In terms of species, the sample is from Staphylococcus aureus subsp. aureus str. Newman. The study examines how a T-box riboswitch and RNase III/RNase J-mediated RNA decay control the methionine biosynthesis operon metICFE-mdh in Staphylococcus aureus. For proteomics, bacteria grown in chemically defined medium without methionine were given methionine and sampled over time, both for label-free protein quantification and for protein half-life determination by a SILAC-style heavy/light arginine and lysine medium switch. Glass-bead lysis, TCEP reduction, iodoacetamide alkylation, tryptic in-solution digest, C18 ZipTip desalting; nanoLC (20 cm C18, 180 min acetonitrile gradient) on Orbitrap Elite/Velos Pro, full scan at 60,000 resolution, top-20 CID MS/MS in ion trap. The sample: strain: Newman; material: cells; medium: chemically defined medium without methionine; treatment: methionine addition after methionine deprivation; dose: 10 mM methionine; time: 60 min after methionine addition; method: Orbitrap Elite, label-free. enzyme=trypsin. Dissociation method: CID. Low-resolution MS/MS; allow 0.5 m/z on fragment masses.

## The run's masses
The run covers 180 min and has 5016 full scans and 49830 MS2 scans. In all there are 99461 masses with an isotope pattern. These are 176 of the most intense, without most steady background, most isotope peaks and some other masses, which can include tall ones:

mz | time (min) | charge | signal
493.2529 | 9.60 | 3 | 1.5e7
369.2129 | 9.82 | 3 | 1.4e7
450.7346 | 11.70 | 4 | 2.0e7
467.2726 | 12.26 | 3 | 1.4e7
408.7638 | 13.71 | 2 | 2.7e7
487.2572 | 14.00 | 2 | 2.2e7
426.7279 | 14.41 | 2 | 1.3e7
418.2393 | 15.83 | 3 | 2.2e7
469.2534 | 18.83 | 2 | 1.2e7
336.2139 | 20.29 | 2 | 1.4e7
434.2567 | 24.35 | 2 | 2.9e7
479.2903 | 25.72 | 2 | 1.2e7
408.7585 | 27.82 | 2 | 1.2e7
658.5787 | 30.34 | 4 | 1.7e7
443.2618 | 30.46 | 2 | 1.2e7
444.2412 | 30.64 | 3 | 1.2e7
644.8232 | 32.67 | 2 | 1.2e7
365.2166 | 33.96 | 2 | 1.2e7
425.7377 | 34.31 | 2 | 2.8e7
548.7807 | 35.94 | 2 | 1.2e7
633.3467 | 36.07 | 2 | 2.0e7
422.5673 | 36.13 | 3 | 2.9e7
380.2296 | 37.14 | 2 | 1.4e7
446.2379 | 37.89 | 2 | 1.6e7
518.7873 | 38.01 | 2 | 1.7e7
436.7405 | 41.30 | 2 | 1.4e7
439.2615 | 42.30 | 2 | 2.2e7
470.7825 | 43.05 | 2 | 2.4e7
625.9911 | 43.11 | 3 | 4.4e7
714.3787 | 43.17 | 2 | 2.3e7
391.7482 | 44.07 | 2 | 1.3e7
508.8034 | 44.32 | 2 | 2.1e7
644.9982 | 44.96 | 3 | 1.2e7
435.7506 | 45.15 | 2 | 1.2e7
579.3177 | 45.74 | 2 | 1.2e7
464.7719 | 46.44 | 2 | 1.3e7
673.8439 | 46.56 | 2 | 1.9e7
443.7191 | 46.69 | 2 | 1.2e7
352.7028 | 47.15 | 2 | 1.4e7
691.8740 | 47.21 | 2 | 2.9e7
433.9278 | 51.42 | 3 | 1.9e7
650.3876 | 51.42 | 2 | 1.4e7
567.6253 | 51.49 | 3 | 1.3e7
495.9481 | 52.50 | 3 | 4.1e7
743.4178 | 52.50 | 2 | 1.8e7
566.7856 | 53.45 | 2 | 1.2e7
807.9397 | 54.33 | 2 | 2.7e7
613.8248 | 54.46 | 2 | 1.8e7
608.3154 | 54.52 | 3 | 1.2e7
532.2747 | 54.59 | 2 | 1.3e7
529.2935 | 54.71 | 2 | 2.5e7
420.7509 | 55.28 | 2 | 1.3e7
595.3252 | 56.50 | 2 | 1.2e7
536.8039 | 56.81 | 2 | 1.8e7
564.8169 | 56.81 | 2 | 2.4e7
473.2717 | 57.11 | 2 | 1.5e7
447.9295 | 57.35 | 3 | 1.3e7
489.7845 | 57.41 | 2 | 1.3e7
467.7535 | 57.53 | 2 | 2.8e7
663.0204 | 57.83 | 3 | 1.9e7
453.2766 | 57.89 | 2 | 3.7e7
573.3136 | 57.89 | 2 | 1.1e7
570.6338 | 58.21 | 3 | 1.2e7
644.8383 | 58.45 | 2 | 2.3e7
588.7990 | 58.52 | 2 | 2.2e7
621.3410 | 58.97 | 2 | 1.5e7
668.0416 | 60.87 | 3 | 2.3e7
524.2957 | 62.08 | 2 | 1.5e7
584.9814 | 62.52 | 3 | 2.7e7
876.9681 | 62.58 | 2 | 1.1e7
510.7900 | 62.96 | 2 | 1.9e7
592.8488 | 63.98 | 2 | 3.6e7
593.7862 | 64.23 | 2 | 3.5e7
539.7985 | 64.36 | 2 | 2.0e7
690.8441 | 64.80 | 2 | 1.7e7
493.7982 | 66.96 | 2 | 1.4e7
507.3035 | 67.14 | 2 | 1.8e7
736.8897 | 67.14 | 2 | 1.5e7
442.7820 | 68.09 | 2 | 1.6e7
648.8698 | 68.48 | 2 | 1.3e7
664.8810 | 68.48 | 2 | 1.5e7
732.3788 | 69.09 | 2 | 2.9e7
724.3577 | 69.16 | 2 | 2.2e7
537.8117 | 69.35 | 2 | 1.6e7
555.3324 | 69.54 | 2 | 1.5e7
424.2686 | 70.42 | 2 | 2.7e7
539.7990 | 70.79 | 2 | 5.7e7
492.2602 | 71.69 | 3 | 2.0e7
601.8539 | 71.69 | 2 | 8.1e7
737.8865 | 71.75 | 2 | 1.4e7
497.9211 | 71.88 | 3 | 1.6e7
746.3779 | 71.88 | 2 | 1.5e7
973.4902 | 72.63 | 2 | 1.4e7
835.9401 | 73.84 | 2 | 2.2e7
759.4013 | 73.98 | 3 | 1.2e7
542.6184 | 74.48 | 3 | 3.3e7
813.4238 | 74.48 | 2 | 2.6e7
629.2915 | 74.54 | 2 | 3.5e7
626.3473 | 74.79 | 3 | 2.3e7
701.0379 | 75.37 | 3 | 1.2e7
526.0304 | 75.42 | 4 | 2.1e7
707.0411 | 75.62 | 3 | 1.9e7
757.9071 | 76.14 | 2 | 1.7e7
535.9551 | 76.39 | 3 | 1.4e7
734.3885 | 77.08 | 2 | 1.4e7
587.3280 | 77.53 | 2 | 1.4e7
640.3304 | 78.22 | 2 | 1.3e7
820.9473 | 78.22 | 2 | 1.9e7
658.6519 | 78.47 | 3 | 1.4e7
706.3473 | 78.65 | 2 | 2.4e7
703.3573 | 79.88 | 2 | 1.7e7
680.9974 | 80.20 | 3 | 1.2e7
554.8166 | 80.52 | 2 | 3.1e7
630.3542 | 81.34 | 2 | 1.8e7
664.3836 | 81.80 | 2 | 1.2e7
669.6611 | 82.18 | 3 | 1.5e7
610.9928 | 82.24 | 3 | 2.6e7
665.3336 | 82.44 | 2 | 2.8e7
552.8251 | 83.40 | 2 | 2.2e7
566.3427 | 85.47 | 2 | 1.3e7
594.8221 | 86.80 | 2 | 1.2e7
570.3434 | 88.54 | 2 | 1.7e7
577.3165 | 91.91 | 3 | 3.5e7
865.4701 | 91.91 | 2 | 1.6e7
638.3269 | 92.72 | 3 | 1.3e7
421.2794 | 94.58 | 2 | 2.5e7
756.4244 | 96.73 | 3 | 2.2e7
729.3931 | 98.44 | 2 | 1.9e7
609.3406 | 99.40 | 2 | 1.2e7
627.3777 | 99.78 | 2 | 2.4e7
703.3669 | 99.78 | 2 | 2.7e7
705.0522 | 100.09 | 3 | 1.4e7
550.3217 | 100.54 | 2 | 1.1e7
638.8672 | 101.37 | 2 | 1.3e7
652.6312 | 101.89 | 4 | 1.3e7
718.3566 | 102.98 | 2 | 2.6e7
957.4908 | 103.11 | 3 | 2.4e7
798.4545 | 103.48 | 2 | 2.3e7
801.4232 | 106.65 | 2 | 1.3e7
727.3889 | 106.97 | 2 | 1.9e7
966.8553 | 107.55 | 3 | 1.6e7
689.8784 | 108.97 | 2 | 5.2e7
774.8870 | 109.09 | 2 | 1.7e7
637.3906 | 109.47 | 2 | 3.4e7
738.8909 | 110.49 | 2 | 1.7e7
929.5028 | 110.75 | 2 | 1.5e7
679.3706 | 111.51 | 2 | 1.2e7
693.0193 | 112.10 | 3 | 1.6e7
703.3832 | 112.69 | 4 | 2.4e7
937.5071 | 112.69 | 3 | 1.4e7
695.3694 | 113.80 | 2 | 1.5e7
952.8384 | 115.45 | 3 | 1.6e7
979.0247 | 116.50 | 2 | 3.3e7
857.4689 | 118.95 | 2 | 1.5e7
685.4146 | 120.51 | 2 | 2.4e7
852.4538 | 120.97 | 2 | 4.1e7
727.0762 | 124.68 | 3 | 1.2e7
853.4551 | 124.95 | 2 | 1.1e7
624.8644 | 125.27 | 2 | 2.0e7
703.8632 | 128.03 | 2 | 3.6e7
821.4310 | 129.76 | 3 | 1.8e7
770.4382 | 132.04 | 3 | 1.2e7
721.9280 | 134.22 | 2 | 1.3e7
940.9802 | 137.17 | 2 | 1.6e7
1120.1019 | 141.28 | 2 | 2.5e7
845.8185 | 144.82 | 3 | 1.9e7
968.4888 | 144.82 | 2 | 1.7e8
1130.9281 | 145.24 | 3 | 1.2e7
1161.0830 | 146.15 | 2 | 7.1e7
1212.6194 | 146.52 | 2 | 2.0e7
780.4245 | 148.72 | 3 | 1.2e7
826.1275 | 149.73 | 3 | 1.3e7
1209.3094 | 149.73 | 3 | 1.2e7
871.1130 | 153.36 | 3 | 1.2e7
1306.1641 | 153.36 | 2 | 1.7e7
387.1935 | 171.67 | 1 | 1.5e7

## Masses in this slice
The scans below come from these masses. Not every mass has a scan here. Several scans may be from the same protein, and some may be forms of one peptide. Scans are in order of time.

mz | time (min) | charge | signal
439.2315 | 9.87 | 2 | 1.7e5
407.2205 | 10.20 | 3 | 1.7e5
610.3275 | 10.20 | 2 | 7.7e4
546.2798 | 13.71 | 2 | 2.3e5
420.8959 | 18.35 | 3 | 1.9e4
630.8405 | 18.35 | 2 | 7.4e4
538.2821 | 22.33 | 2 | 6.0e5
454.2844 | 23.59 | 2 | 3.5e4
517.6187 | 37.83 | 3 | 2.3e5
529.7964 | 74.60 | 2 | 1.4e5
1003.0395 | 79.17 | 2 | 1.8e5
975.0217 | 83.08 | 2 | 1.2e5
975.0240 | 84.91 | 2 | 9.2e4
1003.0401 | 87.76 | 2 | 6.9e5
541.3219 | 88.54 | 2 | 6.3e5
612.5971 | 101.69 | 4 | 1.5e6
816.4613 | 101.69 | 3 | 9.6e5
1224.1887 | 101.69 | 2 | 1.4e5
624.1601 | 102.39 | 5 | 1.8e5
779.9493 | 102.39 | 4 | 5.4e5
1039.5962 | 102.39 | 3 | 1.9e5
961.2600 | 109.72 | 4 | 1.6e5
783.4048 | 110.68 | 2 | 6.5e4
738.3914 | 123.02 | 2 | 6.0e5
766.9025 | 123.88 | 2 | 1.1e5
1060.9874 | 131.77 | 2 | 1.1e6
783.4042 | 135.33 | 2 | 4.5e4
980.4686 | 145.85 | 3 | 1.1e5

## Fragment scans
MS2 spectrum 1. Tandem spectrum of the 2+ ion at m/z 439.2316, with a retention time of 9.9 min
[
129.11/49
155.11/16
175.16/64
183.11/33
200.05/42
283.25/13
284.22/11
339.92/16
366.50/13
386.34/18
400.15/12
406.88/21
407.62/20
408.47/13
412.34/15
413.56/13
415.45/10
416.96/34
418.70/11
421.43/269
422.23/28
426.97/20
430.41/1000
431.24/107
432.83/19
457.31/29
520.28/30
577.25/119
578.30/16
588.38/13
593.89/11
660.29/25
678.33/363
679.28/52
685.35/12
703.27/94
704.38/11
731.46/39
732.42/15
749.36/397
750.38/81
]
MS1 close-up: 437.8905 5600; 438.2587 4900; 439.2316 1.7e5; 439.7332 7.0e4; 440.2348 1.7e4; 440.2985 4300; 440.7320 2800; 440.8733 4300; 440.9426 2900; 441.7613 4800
Rank 1: KATGVMDR, probability 99%
From: ATP synthase subunit alpha (atpA, A6QIU9)
Ion assignments: y1 (175.16); b2-NH3 (183.11); b2 (200.05); precursor-H2O++ (430.41); b5 (457.31); y4 (520.28); y5 (577.25); y5 13C (578.30); y6-H2O (660.29); y6 (678.33); y6 13C (679.28); b7 (703.27); b7 13C (704.38); y7-H2O (731.46); y7 (749.36); y7 13C (750.38)

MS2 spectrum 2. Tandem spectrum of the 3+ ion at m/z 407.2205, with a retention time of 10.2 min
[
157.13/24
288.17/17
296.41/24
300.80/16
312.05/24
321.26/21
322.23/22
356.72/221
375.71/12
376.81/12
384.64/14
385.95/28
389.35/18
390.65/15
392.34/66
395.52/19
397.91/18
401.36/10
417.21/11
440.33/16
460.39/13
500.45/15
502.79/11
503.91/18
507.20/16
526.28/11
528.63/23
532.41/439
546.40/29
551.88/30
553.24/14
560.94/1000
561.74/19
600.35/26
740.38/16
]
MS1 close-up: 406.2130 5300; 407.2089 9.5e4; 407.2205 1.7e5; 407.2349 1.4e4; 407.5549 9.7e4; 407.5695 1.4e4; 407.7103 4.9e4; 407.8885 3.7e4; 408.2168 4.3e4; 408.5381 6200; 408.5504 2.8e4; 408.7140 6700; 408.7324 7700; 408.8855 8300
Rank 1: VGGSAQINAM[Oxidation]KK, probability 90%
From: ATP synthase subunit alpha (atpA, A6QIU9)
Ion assignments: b2 (157.13); y10++ (532.41); y11-H2O++ (551.88); y11++ (560.94)

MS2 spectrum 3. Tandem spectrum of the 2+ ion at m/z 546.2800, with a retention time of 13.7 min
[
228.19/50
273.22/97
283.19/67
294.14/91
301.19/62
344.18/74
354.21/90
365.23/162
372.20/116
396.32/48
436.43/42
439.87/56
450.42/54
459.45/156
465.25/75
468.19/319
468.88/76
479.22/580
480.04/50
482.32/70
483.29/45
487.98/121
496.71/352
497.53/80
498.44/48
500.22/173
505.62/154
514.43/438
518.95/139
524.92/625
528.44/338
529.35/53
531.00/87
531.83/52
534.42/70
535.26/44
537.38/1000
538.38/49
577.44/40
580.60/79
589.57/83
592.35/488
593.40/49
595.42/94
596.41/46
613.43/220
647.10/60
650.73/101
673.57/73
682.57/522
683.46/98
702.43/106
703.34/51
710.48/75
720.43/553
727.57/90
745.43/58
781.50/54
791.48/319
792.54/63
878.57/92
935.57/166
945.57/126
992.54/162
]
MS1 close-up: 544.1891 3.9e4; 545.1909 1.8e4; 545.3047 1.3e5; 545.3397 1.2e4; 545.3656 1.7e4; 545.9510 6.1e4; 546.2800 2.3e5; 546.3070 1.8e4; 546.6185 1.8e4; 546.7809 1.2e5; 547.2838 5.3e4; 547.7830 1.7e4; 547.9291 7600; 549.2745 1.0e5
Rank 1: VGGSAQINAM[Oxidation]K, probability 99%
From: ATP synthase subunit alpha (atpA, A6QIU9)
Ion assignments: a4 (273.22); b4-H2O (283.19); y2 (294.14); b4 (301.19); b5-H2O (354.21); y3 (365.23); b5 (372.20); y7++ (396.32); y8++ (439.87); y9-H2O++ (459.45); y9++ (468.19); y4 (479.22); y4 13C (480.04); b6-H2O (482.32); y10-H2O++ (487.98); y10++ (496.71); b6 (500.22); precursor-H2O++ (537.38); y5 (592.35); y5 13C (593.40); b7-H2O (595.42); b7 (613.43); y6-H2O (702.43); b8-NH3 (710.48); y6 (720.43); b8 (727.57); b9-NH3 (781.50); y7 (791.48); y7 13C (792.54); y8 (878.57); y9 (935.57); b10 (945.57); y10 (992.54)

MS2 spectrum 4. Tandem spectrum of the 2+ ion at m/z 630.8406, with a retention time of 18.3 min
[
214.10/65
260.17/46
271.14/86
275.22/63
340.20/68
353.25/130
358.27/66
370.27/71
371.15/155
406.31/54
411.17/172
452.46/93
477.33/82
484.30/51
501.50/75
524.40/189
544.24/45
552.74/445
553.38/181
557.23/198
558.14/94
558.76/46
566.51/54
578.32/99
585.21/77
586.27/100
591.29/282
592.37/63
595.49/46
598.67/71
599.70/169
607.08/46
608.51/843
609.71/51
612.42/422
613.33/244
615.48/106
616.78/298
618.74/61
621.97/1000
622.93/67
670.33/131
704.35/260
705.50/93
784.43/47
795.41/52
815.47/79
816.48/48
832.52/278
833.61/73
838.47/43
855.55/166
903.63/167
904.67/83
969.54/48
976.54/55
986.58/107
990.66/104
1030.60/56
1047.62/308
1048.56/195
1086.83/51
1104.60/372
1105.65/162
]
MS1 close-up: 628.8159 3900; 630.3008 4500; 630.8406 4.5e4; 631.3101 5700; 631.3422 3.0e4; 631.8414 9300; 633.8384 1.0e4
Compared with scan 3, the neutral mass is about 169.12 Da heavier. Shifted by that mass, divided by the ion's charge: scan 3's y8 to 1047.62 (y10 here), y8++ to 524.40 (y10++ here), y9 to 1104.60 (y11 here), y9++ to 552.74 (y11++ here).
Rank 1: [Carbamidomethyl]-VGGSAQINAMKK, probability 90%
From: ATP synthase subunit alpha (atpA, A6QIU9)
Ion assignments: b2 (214.10); b3 (271.14); y2 (275.22); b4-H2O (340.20); b4 (358.27); y3 (406.31); b5-H2O (411.17); y8++ (452.46); y4 (477.33); y10++ (524.40); y11++ (552.74); b6 (557.23); b6 13C (558.14); y5 (591.29); y5 13C (592.37); precursor-H2O++ (621.97); b7 (670.33); y6 (704.35); y6 13C (705.50); b8 (784.43); y7-NH3 (815.47); y7-NH3 13C (816.48); y7 (832.52); y7 13C (833.61); b9-NH3 (838.47); b9 (855.55); y8 (903.63); y8 13C (904.67); b10-NH3 (969.54); b10 (986.58); y9 (990.66); y10-NH3 (1030.60); y10 (1047.62); y10 13C (1048.56); y11 (1104.60); y11 13C (1105.65)

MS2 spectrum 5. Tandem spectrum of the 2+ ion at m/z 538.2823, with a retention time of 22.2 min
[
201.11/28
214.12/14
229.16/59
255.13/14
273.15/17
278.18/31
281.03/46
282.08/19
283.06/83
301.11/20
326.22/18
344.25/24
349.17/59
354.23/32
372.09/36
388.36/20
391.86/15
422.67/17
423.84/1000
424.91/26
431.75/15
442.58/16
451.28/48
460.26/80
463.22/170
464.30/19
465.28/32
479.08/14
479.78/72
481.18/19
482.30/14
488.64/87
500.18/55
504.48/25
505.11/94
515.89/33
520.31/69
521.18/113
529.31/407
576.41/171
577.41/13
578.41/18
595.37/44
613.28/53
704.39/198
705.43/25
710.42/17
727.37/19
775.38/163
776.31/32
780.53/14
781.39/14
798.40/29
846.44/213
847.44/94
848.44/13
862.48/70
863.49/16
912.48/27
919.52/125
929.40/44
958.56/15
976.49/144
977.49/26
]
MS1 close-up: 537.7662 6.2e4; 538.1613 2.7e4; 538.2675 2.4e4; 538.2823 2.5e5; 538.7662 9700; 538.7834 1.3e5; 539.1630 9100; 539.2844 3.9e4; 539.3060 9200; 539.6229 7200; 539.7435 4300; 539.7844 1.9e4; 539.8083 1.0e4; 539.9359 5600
Compared with scan 3, the neutral mass is about 16.00 Da lighter. Shared peaks include that scan's b4, b5, b6, b7 and b8. Moved by the same mass: scan 3's b10 to 929.40, y2 to 278.18, y3 to 349.17, y4 to 463.22, y5 to 576.41.
Rank 1: VGGSAQINAMK, probability 99%
From: ATP synthase subunit alpha (atpA, A6QIU9)
Ion assignments: y2 (278.18); b4-H2O (283.06); b4 (301.11); y3 (349.17); b5-H2O (354.23); b5 (372.09); y9++ (460.26); y4 (463.22); y4 13C (464.30); y10-H2O++ (479.78); y10++ (488.64); b6 (500.18); precursor-H2O++ (529.31); y5 (576.41); y5 13C (577.41); b7-H2O (595.37); b7 (613.28); y6 (704.39); y6 13C (705.43); b8 (727.37); y7 (775.38); y7 13C (776.31); b9 (798.40); y8 (862.48); y8 13C (863.49); b10-NH3 (912.48); y9 (919.52); b10 (929.40); y10 (976.49); y10 13C (977.49)

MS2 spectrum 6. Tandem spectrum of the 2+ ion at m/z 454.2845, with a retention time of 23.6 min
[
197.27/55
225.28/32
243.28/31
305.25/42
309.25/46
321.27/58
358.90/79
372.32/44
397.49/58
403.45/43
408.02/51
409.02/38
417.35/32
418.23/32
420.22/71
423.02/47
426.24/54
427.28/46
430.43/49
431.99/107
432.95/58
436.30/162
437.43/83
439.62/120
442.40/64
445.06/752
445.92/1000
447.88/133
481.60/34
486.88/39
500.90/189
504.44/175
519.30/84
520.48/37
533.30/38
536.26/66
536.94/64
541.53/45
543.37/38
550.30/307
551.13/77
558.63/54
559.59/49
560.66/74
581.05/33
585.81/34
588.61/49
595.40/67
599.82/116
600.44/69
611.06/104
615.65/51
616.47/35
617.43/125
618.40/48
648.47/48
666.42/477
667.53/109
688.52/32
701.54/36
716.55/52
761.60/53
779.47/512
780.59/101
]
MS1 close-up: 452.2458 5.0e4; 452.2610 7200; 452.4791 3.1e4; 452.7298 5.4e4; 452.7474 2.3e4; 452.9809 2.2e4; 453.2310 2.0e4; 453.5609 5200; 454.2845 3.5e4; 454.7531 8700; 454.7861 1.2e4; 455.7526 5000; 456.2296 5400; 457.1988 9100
Rank 1: KLFVVSSK, probability 85%
From: HAD family hydrolase (NWMN_0535, A0A0H3K784)
Ion assignments: b2-NH3 (225.28); y3 (321.27); b3-NH3 (372.32); y4 (420.22); precursor-H2O++ (445.06); y5 (519.30); y5 13C (520.48); y6 (666.42); y6 13C (667.53); y7 (779.47); y7 13C (780.59)

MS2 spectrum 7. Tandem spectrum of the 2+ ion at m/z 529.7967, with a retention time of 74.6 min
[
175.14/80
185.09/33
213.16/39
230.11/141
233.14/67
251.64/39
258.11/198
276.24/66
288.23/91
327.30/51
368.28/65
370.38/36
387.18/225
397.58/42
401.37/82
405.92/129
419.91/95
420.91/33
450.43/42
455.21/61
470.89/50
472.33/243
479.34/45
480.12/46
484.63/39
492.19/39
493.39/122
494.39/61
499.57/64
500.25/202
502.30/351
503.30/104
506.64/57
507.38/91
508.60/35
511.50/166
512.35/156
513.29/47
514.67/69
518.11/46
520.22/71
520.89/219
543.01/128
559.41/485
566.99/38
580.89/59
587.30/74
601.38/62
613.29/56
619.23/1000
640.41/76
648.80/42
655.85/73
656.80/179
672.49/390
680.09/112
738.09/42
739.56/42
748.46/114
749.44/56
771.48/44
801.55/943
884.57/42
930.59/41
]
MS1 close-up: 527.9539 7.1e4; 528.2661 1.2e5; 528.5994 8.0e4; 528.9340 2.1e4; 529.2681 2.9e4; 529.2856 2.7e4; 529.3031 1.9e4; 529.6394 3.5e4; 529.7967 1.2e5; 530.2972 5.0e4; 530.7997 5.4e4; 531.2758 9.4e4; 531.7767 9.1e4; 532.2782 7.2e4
Rank 1: [Carbamidomethyl]-AEEISALLR, probability 60% / AE[Carbamidomethyl]EISALLR, probability 10%
From: ATP synthase subunit alpha (atpA, A6QIU9), if the peptide is right
Ion assignments under the best match: y1 (175.14); a2 (230.11); b2 (258.11); y2 (288.23); b3 (387.18); y3 or y7++ (401.37); y4 (472.33); b4 (500.25); precursor-H2O++ (520.89); y5 (559.41); b5 (587.30); b6-H2O (640.41); y6 (672.49); b7 (771.48); y7 (801.55); b8 (884.57); y8 (930.59)

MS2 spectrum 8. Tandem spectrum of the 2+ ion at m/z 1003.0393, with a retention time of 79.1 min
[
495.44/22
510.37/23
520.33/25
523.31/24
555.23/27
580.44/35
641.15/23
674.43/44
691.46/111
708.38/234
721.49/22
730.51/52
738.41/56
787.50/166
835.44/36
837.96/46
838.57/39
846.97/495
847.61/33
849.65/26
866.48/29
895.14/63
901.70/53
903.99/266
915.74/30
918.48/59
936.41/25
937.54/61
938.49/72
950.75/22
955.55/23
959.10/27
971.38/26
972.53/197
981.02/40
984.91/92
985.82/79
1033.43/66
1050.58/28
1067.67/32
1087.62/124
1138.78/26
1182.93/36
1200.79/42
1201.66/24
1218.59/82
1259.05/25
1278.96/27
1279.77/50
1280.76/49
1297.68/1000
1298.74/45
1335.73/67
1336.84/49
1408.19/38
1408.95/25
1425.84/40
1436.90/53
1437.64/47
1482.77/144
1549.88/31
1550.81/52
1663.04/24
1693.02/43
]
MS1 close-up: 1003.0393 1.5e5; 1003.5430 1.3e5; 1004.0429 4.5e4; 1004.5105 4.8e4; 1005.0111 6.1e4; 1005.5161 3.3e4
Rank 1: unknown

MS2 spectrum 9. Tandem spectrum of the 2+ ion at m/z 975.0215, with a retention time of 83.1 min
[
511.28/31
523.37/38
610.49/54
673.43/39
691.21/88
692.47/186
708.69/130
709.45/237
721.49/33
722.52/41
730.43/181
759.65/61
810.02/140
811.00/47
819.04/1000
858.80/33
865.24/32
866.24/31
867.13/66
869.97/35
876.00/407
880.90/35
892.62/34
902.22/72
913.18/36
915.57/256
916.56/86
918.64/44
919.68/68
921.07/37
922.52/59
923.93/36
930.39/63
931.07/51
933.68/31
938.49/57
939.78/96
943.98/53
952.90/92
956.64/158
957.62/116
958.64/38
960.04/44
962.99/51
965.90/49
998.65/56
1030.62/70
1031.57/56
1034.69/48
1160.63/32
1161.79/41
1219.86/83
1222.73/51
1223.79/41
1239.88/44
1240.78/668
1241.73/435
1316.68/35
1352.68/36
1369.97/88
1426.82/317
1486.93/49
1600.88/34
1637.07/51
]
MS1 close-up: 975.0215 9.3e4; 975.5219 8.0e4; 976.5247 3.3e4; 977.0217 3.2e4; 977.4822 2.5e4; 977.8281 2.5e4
Rank 1: VVNPLGQ[Deamidated]PIDGQGPINTTK, probability 98%
From: ATP synthase subunit alpha (atpA, A6QIU9)
Ion assignments: b5 (523.37); y6 (673.43); b7-NH3 (692.47); b7 (709.45); y7 (730.43); y16-H2O++ (810.02); y16++ (819.04); y17++ (876.00); y9 (915.57); y9 13C (916.56); b9 (919.68); y10 (1030.62); y10 13C (1031.57); b10 (1034.69); b12 (1219.86); y12-H2O (1222.73); y12 (1240.78); y12 13C (1241.73); y13-NH3 (1352.68); y13 (1369.97); y14 (1426.82); b15 (1486.93); b16 (1600.88); y16 (1637.07)

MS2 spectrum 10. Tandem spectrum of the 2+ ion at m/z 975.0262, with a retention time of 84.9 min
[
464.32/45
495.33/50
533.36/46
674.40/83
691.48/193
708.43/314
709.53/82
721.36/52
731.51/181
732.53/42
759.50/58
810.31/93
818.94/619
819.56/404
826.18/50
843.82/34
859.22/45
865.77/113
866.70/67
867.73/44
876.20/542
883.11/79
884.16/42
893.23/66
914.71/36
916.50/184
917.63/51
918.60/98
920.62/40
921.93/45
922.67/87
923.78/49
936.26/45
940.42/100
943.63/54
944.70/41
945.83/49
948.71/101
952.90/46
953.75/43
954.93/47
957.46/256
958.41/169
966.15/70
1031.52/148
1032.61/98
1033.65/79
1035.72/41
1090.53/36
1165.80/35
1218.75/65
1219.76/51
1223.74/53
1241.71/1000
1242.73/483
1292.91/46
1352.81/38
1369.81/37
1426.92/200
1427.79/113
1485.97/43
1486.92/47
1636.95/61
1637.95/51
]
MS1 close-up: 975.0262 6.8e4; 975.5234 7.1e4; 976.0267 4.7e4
The same precursor as scan 9, but 2 min later. A modification may sit on another residue here, which would move the fragments between the two sites. Shared peaks include that scan's y13, y14, y16, y16++ and y17++.
Rank 1: VVNPLGQPIDGQGPIN[Deamidated]TTK, probability 90%
From: ATP synthase subunit alpha (atpA, A6QIU9)
Ion assignments: y4 (464.32); a5 (495.33); y6 (674.40); b7-NH3 (691.48); b7 (708.43); b7 13C (709.53); y7 (731.51); y7 13C (732.53); y16++ (818.94); y17++ (876.20); y9 (916.50); y9 13C (917.63); b9 (918.60); precursor-H2O++ (966.15); y10 (1031.52); y10 13C (1032.61); b10 (1033.65); b11 (1090.53); b12 (1218.75); b12 13C (1219.76); y12-H2O (1223.74); y12 (1241.71); y12 13C (1242.73); y13-NH3 (1352.81); y13 (1369.81); y14 (1426.92); y14 13C (1427.79); b15 (1485.97); b15 13C (1486.92); y16 (1636.95); y16 13C (1637.95)

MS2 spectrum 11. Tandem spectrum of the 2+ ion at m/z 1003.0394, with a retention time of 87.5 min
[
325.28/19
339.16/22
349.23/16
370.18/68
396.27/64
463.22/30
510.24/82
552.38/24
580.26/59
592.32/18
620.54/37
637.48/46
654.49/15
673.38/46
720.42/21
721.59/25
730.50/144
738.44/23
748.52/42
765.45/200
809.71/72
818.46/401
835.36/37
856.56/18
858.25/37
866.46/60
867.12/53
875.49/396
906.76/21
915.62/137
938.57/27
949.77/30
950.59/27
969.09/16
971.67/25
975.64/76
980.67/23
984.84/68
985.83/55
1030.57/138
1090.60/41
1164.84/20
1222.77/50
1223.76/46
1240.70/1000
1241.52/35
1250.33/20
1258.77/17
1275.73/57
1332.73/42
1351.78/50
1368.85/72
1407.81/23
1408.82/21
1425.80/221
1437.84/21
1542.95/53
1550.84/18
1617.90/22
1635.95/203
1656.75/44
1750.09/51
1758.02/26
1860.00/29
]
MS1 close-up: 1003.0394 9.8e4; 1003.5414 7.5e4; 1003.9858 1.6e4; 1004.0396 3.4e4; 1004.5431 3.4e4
Relative to scan 10, this peptide measures about 56.03 Da heavier. Shared peaks include that scan's y16++. Shifted by that mass: that scan's y6 to 730.50 (y7 here), y13 to 1425.80 (y14 here).
Rank 1: [Carbamidomethyl]-VVNPLGQPIDGQGPINTTK, probability 70%
From: ATP synthase subunit alpha (atpA, A6QIU9), if the peptide is right
Ion assignments: y3 (349.23); b3 (370.18); y4 (463.22); a5 (552.38); b6-NH3 (620.54); b6 (637.48); y6 (673.38); y7 (730.50); b7-NH3 (748.52); b7 (765.45); y16++ (818.46); y17++ (875.49); y9 (915.62); b9 (975.64); y10 (1030.57); b10 (1090.60); y12-H2O (1222.77); y12 (1240.70); y12 13C (1241.52); b12-NH3 (1258.77); b12 (1275.73); b13 (1332.73); y13-NH3 (1351.78); y13 (1368.85); y14-H2O (1407.81); y14 (1425.80); b15 (1542.95); y16-H2O (1617.90); y16 (1635.95); y17 (1750.09); b17 (1758.02)

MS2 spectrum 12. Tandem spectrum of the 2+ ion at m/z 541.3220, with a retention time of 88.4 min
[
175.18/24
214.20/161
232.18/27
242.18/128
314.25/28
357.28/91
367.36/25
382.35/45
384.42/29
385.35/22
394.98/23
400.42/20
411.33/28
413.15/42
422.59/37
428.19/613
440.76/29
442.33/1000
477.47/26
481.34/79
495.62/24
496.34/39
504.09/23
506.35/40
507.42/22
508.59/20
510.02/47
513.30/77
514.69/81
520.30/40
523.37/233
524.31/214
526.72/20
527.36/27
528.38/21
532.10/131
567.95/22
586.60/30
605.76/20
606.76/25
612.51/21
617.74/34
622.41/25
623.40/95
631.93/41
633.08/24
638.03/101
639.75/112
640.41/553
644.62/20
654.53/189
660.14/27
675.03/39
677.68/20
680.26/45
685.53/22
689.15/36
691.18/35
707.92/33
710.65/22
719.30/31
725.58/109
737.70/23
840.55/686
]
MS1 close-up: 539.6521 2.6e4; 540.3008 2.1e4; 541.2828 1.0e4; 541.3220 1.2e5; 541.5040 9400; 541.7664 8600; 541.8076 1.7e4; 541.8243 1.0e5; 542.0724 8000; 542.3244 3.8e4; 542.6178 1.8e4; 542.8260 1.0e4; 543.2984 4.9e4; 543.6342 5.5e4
Rank 1: [Carbamidomethyl]-AIDALVPIGR, probability 90%
From: ATP synthase subunit alpha (atpA, A6QIU9)
Ion assignments: y1 (175.18); a2 or y2-H2O (214.20); y2 (232.18); b2 (242.18); b3 (357.28); b4 (428.19); y4 (442.33); b5-H2O (523.37); b6-H2O (622.41); b6-NH3 (623.40); b6 (640.41); y6 (654.53); y7 (725.58); y8 (840.55)

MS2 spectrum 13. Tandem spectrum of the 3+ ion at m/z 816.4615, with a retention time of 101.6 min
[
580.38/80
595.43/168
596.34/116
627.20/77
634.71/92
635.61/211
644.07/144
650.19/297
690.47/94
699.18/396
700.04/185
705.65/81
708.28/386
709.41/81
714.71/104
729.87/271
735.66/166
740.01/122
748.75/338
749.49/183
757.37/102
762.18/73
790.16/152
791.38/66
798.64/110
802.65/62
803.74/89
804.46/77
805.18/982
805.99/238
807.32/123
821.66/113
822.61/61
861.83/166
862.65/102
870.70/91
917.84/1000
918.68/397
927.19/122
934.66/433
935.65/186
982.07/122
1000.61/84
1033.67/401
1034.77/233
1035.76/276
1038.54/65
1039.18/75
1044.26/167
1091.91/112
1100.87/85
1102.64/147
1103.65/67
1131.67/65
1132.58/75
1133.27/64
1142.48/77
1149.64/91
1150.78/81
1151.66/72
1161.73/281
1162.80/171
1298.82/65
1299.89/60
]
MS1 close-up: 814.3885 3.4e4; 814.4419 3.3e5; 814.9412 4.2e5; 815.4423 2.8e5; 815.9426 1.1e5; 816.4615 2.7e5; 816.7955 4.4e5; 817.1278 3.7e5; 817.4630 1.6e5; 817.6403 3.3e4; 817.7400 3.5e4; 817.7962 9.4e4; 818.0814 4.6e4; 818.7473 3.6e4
Rank 1: QDQNKPLPVEHQVLIIYALTK, probability 99%
From: ATP synthase subunit alpha (atpA, A6QIU9)
Ion assignments: y5 (595.43); b11++ (644.07); y11++ (650.19); y6 or b12++ (708.28); y12++ (714.71); y19+++ (735.66); b13++ (757.37); y7-NH3 (804.46); b14-H2O++ (805.18); b7-NH3 (807.32); y7 (821.66); y7 13C (822.61); b15++ (870.70); y16++ (917.84); b16++ (927.19); y8 (934.66); y8 13C (935.65); y17++ (982.07); y9 (1033.67); y9 13C (1034.77); y18++ (1038.54); b18++ (1044.26); b19++ (1100.87); y19++ (1102.64); b10-H2O (1131.67); b10-NH3 (1132.58); b10 (1149.64); b10 13C (1150.78); y10 (1161.73); y10 13C (1162.80); y11 (1298.82); y11 13C (1299.89)

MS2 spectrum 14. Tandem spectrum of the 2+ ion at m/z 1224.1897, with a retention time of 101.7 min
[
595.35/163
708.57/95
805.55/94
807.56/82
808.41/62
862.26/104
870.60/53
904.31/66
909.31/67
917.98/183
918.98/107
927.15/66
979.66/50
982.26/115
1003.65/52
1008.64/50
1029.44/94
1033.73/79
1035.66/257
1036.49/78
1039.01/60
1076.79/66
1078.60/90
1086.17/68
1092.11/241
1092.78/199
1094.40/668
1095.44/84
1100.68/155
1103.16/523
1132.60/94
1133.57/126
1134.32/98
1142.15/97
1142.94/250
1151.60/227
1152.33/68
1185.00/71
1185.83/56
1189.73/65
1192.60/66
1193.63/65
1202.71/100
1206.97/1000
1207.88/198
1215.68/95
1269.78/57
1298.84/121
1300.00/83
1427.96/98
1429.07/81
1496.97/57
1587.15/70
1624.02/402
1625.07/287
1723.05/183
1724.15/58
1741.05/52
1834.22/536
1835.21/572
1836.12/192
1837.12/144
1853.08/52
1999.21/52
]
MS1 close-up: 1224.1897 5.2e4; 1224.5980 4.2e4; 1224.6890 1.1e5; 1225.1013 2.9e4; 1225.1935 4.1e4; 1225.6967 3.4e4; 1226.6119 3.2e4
Same neutral mass as scan 13, in a different charge state and at about the same time. Recurring here: that scan's b15++, b16++, b19++, y5, y9, y11 and y18++.
Rank 1: QDQNKPLPVEHQVLIIYALTK, probability 99%
From: ATP synthase subunit alpha (atpA, A6QIU9)
Ion assignments: y5 (595.35); y6 (708.57); b7-NH3 (807.56); b15++ (870.60); b8-NH3 (904.31); y16++ or b16-H2O++ (917.98); b16++ (927.15); b9-NH3 (1003.65); b17++ (1008.64); y9 (1033.73); y18++ (1039.01); b19++ (1100.68); b10-NH3 (1132.60); b11-NH3 (1269.78); y11 (1298.84); y11 13C (1300.00); y12 (1427.96); y12 13C (1429.07); b13-NH3 (1496.97); y14 (1624.02); y14 13C (1625.07); b15-NH3 (1723.05); b15-NH3 13C (1724.15); y16 (1834.22); y16 13C (1835.21); b16 (1853.08); b17-NH3 (1999.21)

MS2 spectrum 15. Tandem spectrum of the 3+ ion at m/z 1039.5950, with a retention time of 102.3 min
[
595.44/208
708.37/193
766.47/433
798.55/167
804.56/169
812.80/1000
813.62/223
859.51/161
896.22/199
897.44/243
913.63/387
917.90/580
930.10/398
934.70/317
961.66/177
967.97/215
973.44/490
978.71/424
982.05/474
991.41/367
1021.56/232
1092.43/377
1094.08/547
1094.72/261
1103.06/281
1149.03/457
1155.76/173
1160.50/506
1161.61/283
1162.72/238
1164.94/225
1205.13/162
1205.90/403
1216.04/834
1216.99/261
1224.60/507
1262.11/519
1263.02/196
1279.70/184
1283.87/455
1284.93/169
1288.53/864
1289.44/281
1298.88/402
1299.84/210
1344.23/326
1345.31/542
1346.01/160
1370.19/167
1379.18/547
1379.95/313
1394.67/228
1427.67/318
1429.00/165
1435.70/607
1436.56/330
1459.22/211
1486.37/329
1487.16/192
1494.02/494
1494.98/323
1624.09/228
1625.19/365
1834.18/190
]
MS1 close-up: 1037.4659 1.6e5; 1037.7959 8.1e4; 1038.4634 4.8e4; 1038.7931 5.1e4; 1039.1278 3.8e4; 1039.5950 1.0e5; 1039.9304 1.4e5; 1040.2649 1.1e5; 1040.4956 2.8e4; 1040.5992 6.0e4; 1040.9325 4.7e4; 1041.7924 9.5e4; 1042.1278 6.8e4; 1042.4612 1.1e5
Against scan 14, the neutral mass is about 669.40 Da heavier. Recurring here: scan 14's y5, y6, y11, y14 and y16. Shifted by that mass, divided by the ion's charge: that scan's b15++ to 1205.13 (b21++ here), b16++ to 1262.11 (b22++ here), b19++ to 1435.70 (b25++ here).
Rank 1: TVEVLKQDQNKPLPVEHQVLIIYALTK, probability 99%
From: ATP synthase subunit alpha (atpA, A6QIU9)
Ion assignments: y5 (595.44); y6 (708.37); b20+++ (766.47); b7 (798.55); y14++ (812.80); y22+++ (859.51); b23+++ (896.22); b8 (913.63); y16++ (917.90); y24+++ (930.10); y8 (934.70); b17++ (978.71); y17++ (982.05); b19++ (1092.43); y19++ (1103.06); b20++ (1149.03); b10 (1155.76); y20++ (1160.50); b21++ (1205.13); y21++ (1224.60); b22++ (1262.11); b11 (1283.87); b11 13C (1284.93); y22++ (1288.53); y11 (1298.88); y11 13C (1299.84); b24-H2O++ (1370.19); b24++ (1379.18); y24++ (1394.67); b25++ (1435.70); y25++ (1459.22); b13 (1494.02); b13 13C (1494.98); y14 (1624.09); y16 (1834.18)

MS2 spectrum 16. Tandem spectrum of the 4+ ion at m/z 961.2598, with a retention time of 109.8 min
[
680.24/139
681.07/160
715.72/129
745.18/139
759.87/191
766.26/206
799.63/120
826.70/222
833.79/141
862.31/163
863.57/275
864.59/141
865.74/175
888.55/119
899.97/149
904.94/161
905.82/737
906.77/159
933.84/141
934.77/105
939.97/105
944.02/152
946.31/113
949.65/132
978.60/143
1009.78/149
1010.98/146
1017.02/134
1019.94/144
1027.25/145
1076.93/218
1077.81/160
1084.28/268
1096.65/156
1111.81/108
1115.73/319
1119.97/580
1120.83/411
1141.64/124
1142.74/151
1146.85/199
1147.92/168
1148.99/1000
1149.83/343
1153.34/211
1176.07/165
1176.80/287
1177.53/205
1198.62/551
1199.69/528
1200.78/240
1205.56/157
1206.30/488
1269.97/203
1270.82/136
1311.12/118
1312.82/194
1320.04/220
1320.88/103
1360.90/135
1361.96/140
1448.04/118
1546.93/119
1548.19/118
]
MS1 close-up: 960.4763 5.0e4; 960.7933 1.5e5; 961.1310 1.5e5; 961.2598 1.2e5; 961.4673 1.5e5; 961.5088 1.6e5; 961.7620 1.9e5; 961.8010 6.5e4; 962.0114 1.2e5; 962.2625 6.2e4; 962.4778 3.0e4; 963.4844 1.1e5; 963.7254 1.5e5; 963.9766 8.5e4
Rank 1: NLSAIGLNHLITEAVGSDQVSAYKPNPEGIHTIVQR, probability 99%
From: HAD family hydrolase (NWMN_0535, A0A0H3K784)
Ion assignments: y12++ (681.07); y16++ (905.82); b20++ (1017.02); y31+++ (1115.73); y20++ (1119.97); y21++ (1148.99); b23++ (1177.53); y22++ (1198.62); y12 (1360.90); y12 13C (1361.96); b15 (1546.93)

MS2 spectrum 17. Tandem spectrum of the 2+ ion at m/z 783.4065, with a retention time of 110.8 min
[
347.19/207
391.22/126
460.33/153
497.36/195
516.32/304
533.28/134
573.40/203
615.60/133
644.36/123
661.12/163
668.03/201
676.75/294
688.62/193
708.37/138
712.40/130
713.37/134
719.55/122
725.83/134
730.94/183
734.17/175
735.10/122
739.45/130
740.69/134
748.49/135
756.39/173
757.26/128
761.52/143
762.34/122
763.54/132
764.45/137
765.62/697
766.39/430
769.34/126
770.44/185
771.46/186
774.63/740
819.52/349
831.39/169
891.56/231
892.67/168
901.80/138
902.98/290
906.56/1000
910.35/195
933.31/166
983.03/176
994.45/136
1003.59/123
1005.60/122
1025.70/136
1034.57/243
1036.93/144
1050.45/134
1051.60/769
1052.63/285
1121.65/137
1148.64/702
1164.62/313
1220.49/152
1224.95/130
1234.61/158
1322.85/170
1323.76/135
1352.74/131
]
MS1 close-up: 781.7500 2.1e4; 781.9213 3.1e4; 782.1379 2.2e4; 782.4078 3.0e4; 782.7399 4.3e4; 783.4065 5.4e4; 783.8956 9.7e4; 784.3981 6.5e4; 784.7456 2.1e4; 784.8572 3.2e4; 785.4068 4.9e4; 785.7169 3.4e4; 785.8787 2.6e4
Rank 1: DQGTIC[Carbamidomethyl]IYVAIGQK, probability 99%
From: ATP synthase subunit alpha (atpA, A6QIU9)
Ion assignments: b5-H2O (497.36); y5 (516.32); y6 (615.60); b7-H2O (770.44); precursor-H2O++ (774.63); y8 (891.56); y8 13C (892.67); y9-NH3 (1034.57); b9 (1050.45); y9 (1051.60); y9 13C (1052.63); b10 (1121.65); y10 (1164.62); b11 (1234.61); y12 (1322.85); y12 13C (1323.76)

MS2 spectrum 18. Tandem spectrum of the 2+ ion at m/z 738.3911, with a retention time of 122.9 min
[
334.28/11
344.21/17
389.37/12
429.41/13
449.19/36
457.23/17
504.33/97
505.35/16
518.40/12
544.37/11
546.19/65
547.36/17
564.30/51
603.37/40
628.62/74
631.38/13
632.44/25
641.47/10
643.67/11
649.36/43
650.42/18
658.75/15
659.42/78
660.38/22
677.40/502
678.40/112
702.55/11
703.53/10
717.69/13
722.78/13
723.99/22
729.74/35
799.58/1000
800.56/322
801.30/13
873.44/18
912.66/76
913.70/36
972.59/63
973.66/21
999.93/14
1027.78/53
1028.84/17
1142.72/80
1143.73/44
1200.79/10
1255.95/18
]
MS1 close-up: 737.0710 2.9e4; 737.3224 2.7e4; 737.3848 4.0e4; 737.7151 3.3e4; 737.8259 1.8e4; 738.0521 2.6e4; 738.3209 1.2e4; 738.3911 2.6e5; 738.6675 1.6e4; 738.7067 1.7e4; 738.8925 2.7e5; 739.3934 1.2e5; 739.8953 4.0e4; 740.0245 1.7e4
Rank 1: GYLDDIPVVDITR, probability 99%
From: ATP synthase subunit alpha (atpA, A6QIU9)
Ion assignments: y3 (389.37); b4 (449.19); y4 (504.33); y4 13C (505.35); b5-H2O (546.19); b5-H2O 13C (547.36); b5 (564.30); y5 (603.37); y11++ (628.62); a6 (649.36); b6-H2O (659.42); b6 (677.40); b6 13C (678.40); y7 (799.58); y7 13C (800.56); y8 (912.66); y8 13C (913.70); b9 (972.59); b9 13C (973.66); y9 (1027.78); y9 13C (1028.84); y10 (1142.72); y10 13C (1143.73)

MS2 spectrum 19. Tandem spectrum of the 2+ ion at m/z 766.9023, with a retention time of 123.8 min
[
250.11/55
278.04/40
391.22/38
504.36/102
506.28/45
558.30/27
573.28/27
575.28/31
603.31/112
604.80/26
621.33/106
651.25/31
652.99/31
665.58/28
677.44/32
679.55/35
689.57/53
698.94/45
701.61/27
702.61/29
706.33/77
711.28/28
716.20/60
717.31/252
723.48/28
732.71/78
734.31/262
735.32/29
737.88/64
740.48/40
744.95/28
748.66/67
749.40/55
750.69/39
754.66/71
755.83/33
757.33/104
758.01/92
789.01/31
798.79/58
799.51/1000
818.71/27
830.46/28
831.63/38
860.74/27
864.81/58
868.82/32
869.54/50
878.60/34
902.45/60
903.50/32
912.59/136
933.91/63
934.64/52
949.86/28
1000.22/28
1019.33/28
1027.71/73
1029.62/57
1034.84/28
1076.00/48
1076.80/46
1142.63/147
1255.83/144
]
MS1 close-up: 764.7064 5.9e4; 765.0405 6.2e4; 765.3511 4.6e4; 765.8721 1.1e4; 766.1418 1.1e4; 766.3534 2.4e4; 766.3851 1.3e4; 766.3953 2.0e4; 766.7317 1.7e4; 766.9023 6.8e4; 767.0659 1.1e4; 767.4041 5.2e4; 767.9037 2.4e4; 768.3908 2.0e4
Compared with scan 18, the neutral mass is about 57.02 Da heavier. Shared peaks include that scan's y4, y7, y8, y9 and y10. Moved by the same mass: scan 18's b4 to 506.28, b5 to 621.33, b6 to 734.31, b9 to 1029.62.
Rank 1: [Carbamidomethyl]-GYLDDIPVVDITR, probability 70%
From: ATP synthase subunit alpha (atpA, A6QIU9), if the peptide is right
Ion assignments: a2 (250.11); b3 (391.22); y4 (504.36); b4 (506.28); b5-H2O or y5 (603.31); b5 (621.33); y6 (702.61); b6 (734.31); b6 13C (735.32); precursor-H2O++ (758.01); y7 (799.51); y8 (912.59); y9 (1027.71); b9 (1029.62); y10 (1142.63); y11 (1255.83)

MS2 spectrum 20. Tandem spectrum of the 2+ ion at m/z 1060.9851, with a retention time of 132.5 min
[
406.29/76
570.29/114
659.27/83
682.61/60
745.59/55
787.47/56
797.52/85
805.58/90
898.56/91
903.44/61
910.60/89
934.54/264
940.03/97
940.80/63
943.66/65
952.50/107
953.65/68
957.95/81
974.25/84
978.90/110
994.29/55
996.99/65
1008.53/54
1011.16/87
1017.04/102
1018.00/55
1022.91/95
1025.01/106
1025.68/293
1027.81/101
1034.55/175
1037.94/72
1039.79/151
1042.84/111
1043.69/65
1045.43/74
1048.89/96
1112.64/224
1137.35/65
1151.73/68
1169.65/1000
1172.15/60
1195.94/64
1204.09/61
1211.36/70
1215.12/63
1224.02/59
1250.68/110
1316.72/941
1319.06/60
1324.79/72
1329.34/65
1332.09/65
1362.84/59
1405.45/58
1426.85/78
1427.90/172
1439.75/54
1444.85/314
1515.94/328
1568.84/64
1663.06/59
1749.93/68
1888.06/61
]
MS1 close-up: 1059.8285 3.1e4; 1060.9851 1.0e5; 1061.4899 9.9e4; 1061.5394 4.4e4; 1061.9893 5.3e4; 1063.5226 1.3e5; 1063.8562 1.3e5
Rank 1: ELESFAQFGSDLDEFTASK, probability 99%
From: ATP synthase subunit alpha (atpA, A6QIU9)
Ion assignments: y4 (406.29); y12++ or b6-H2O (659.27); y6 (682.61); b7-H2O (787.47); y7 (797.52); b7 (805.58); y8 (910.60); b8-H2O (934.54); y17++ (940.03); b8 (952.50); b8 13C (953.65); y9-NH3 (1008.53); y9 (1025.68); y10 (1112.64); y11-H2O (1151.73); y11 (1169.65); y12 (1316.72); b12 (1324.79); y13-H2O (1426.85); y13-NH3 (1427.90); b13 (1439.75); y13 (1444.85); y14 (1515.94); b14 (1568.84); y15 (1663.06); y16 (1749.93); b17 (1888.06)

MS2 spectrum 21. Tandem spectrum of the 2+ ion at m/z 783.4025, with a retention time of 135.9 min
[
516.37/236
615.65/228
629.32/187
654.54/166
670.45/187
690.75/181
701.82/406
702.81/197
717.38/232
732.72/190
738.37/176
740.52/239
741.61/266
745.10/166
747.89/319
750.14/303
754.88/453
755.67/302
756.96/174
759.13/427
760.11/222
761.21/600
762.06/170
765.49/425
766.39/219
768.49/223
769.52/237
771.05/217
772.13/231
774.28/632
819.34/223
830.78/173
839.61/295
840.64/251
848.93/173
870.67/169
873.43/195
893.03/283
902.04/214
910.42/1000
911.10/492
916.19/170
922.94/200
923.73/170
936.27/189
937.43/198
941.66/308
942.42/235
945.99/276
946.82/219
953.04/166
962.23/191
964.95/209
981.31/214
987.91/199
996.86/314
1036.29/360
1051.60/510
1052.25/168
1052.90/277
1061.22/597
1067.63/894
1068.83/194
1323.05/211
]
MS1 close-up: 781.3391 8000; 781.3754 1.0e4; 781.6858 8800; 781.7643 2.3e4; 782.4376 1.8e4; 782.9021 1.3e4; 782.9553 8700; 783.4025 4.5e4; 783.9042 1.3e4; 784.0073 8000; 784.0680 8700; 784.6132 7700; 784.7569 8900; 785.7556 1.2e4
Rank 1: DQGTIC[Carbamidomethyl]IYVAIGQK, probability 90%
From: ATP synthase subunit alpha (atpA, A6QIU9)
Ion assignments: y5 (516.37); precursor-H2O++ (774.28); y9 (1051.60)

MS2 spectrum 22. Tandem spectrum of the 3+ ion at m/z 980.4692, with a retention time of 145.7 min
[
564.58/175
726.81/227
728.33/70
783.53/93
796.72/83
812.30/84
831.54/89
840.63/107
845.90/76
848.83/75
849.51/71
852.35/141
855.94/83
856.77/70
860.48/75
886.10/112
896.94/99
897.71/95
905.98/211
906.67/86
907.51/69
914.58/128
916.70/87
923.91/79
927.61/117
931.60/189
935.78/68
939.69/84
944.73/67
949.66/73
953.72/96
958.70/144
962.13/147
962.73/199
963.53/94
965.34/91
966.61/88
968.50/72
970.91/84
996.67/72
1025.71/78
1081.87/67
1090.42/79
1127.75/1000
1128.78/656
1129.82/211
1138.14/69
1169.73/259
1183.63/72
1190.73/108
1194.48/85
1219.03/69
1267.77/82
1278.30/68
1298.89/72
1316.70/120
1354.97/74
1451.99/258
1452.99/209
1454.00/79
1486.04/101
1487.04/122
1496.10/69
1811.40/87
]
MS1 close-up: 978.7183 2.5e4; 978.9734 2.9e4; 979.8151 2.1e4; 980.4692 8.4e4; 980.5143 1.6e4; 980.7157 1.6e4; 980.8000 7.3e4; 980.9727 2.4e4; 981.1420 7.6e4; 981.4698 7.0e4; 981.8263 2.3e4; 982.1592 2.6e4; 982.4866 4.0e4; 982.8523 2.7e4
Compared with scan 20, this peptide measures about 818.43 Da heavier. Shared peaks include scan 20's y9, y11 and y12.
Rank 1: LDLASYRELESFAQFGSDLDEFTASK, probability 90%
From: ATP synthase subunit alpha (atpA, A6QIU9)
Ion assignments: b14++ (812.30); b15++ (886.10); b16++ (914.58); y18++ (996.67); y9 (1025.71); y11 (1169.73); b10 (1190.73); b21++ (1194.48); b22++ (1267.77); y12 (1316.70)

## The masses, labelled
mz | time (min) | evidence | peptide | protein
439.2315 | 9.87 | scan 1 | KATGVMDR | atpA
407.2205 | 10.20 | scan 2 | VGGSAQINAM[Oxidation]KK | atpA
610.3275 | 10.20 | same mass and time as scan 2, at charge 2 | VGGSAQINAM[Oxidation]KK | atpA
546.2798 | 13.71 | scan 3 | VGGSAQINAM[Oxidation]K | atpA
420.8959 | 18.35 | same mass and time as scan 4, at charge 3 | [Carbamidomethyl]-VGGSAQINAMKK | atpA
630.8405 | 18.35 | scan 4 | [Carbamidomethyl]-VGGSAQINAMKK | atpA
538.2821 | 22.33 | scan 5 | VGGSAQINAMK | atpA
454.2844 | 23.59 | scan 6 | KLFVVSSK | HAD family hydrolase (A0A0H3K784)
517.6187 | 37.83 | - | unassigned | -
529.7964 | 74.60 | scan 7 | [Carbamidomethyl]-AEEISALLR (uncertain) | atpA, if the peptide is right
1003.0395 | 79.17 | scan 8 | unassigned | -
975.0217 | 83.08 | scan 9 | VVNPLGQ[Deamidated]PIDGQGPINTTK | atpA
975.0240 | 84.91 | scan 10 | VVNPLGQPIDGQGPIN[Deamidated]TTK | atpA
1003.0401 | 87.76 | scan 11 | [Carbamidomethyl]-VVNPLGQPIDGQGPINTTK (uncertain) | atpA, if the peptide is right
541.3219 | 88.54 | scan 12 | [Carbamidomethyl]-AIDALVPIGR | atpA
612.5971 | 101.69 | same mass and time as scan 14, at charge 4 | QDQNKPLPVEHQVLIIYALTK | atpA
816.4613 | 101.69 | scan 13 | QDQNKPLPVEHQVLIIYALTK | atpA
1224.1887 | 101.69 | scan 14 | QDQNKPLPVEHQVLIIYALTK | atpA
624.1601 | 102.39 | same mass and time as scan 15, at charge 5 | TVEVLKQDQNKPLPVEHQVLIIYALTK | atpA
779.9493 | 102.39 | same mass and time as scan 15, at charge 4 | TVEVLKQDQNKPLPVEHQVLIIYALTK | atpA
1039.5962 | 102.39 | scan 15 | TVEVLKQDQNKPLPVEHQVLIIYALTK | atpA
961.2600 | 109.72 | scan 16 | NLSAIGLNHLITEAVGSDQVSAYKPNPEGIHTIVQR | HAD family hydrolase (A0A0H3K784)
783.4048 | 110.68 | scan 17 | DQGTIC[Carbamidomethyl]IYVAIGQK | atpA
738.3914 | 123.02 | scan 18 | GYLDDIPVVDITR | atpA
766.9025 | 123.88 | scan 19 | [Carbamidomethyl]-GYLDDIPVVDITR (uncertain) | atpA, if the peptide is right
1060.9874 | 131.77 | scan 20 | ELESFAQFGSDLDEFTASK | atpA
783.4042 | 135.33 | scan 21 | DQGTIC[Carbamidomethyl]IYVAIGQK | atpA
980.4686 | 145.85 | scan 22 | LDLASYRELESFAQFGSDLDEFTASK | atpA

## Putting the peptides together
- Scans 1, 2, 3, 4, 5, 9, 10, 12, 13, 14, 15, 17, 18, 20, 21 and 22: 11 peptides of ATP synthase subunit alpha (atpA, A6QIU9). These scans cover residues 107-125, 132-139, 152-161, 188-201, 366-377, 384-409 and 416-455 of its 502 residues. Scans 7, 11 and 19 may belong here too.
- Scans 6 and 16: 2 peptides of HAD family hydrolase (NWMN_0535, A0A0H3K784). These scans cover residues 108-115 and 123-158 of its 218 residues.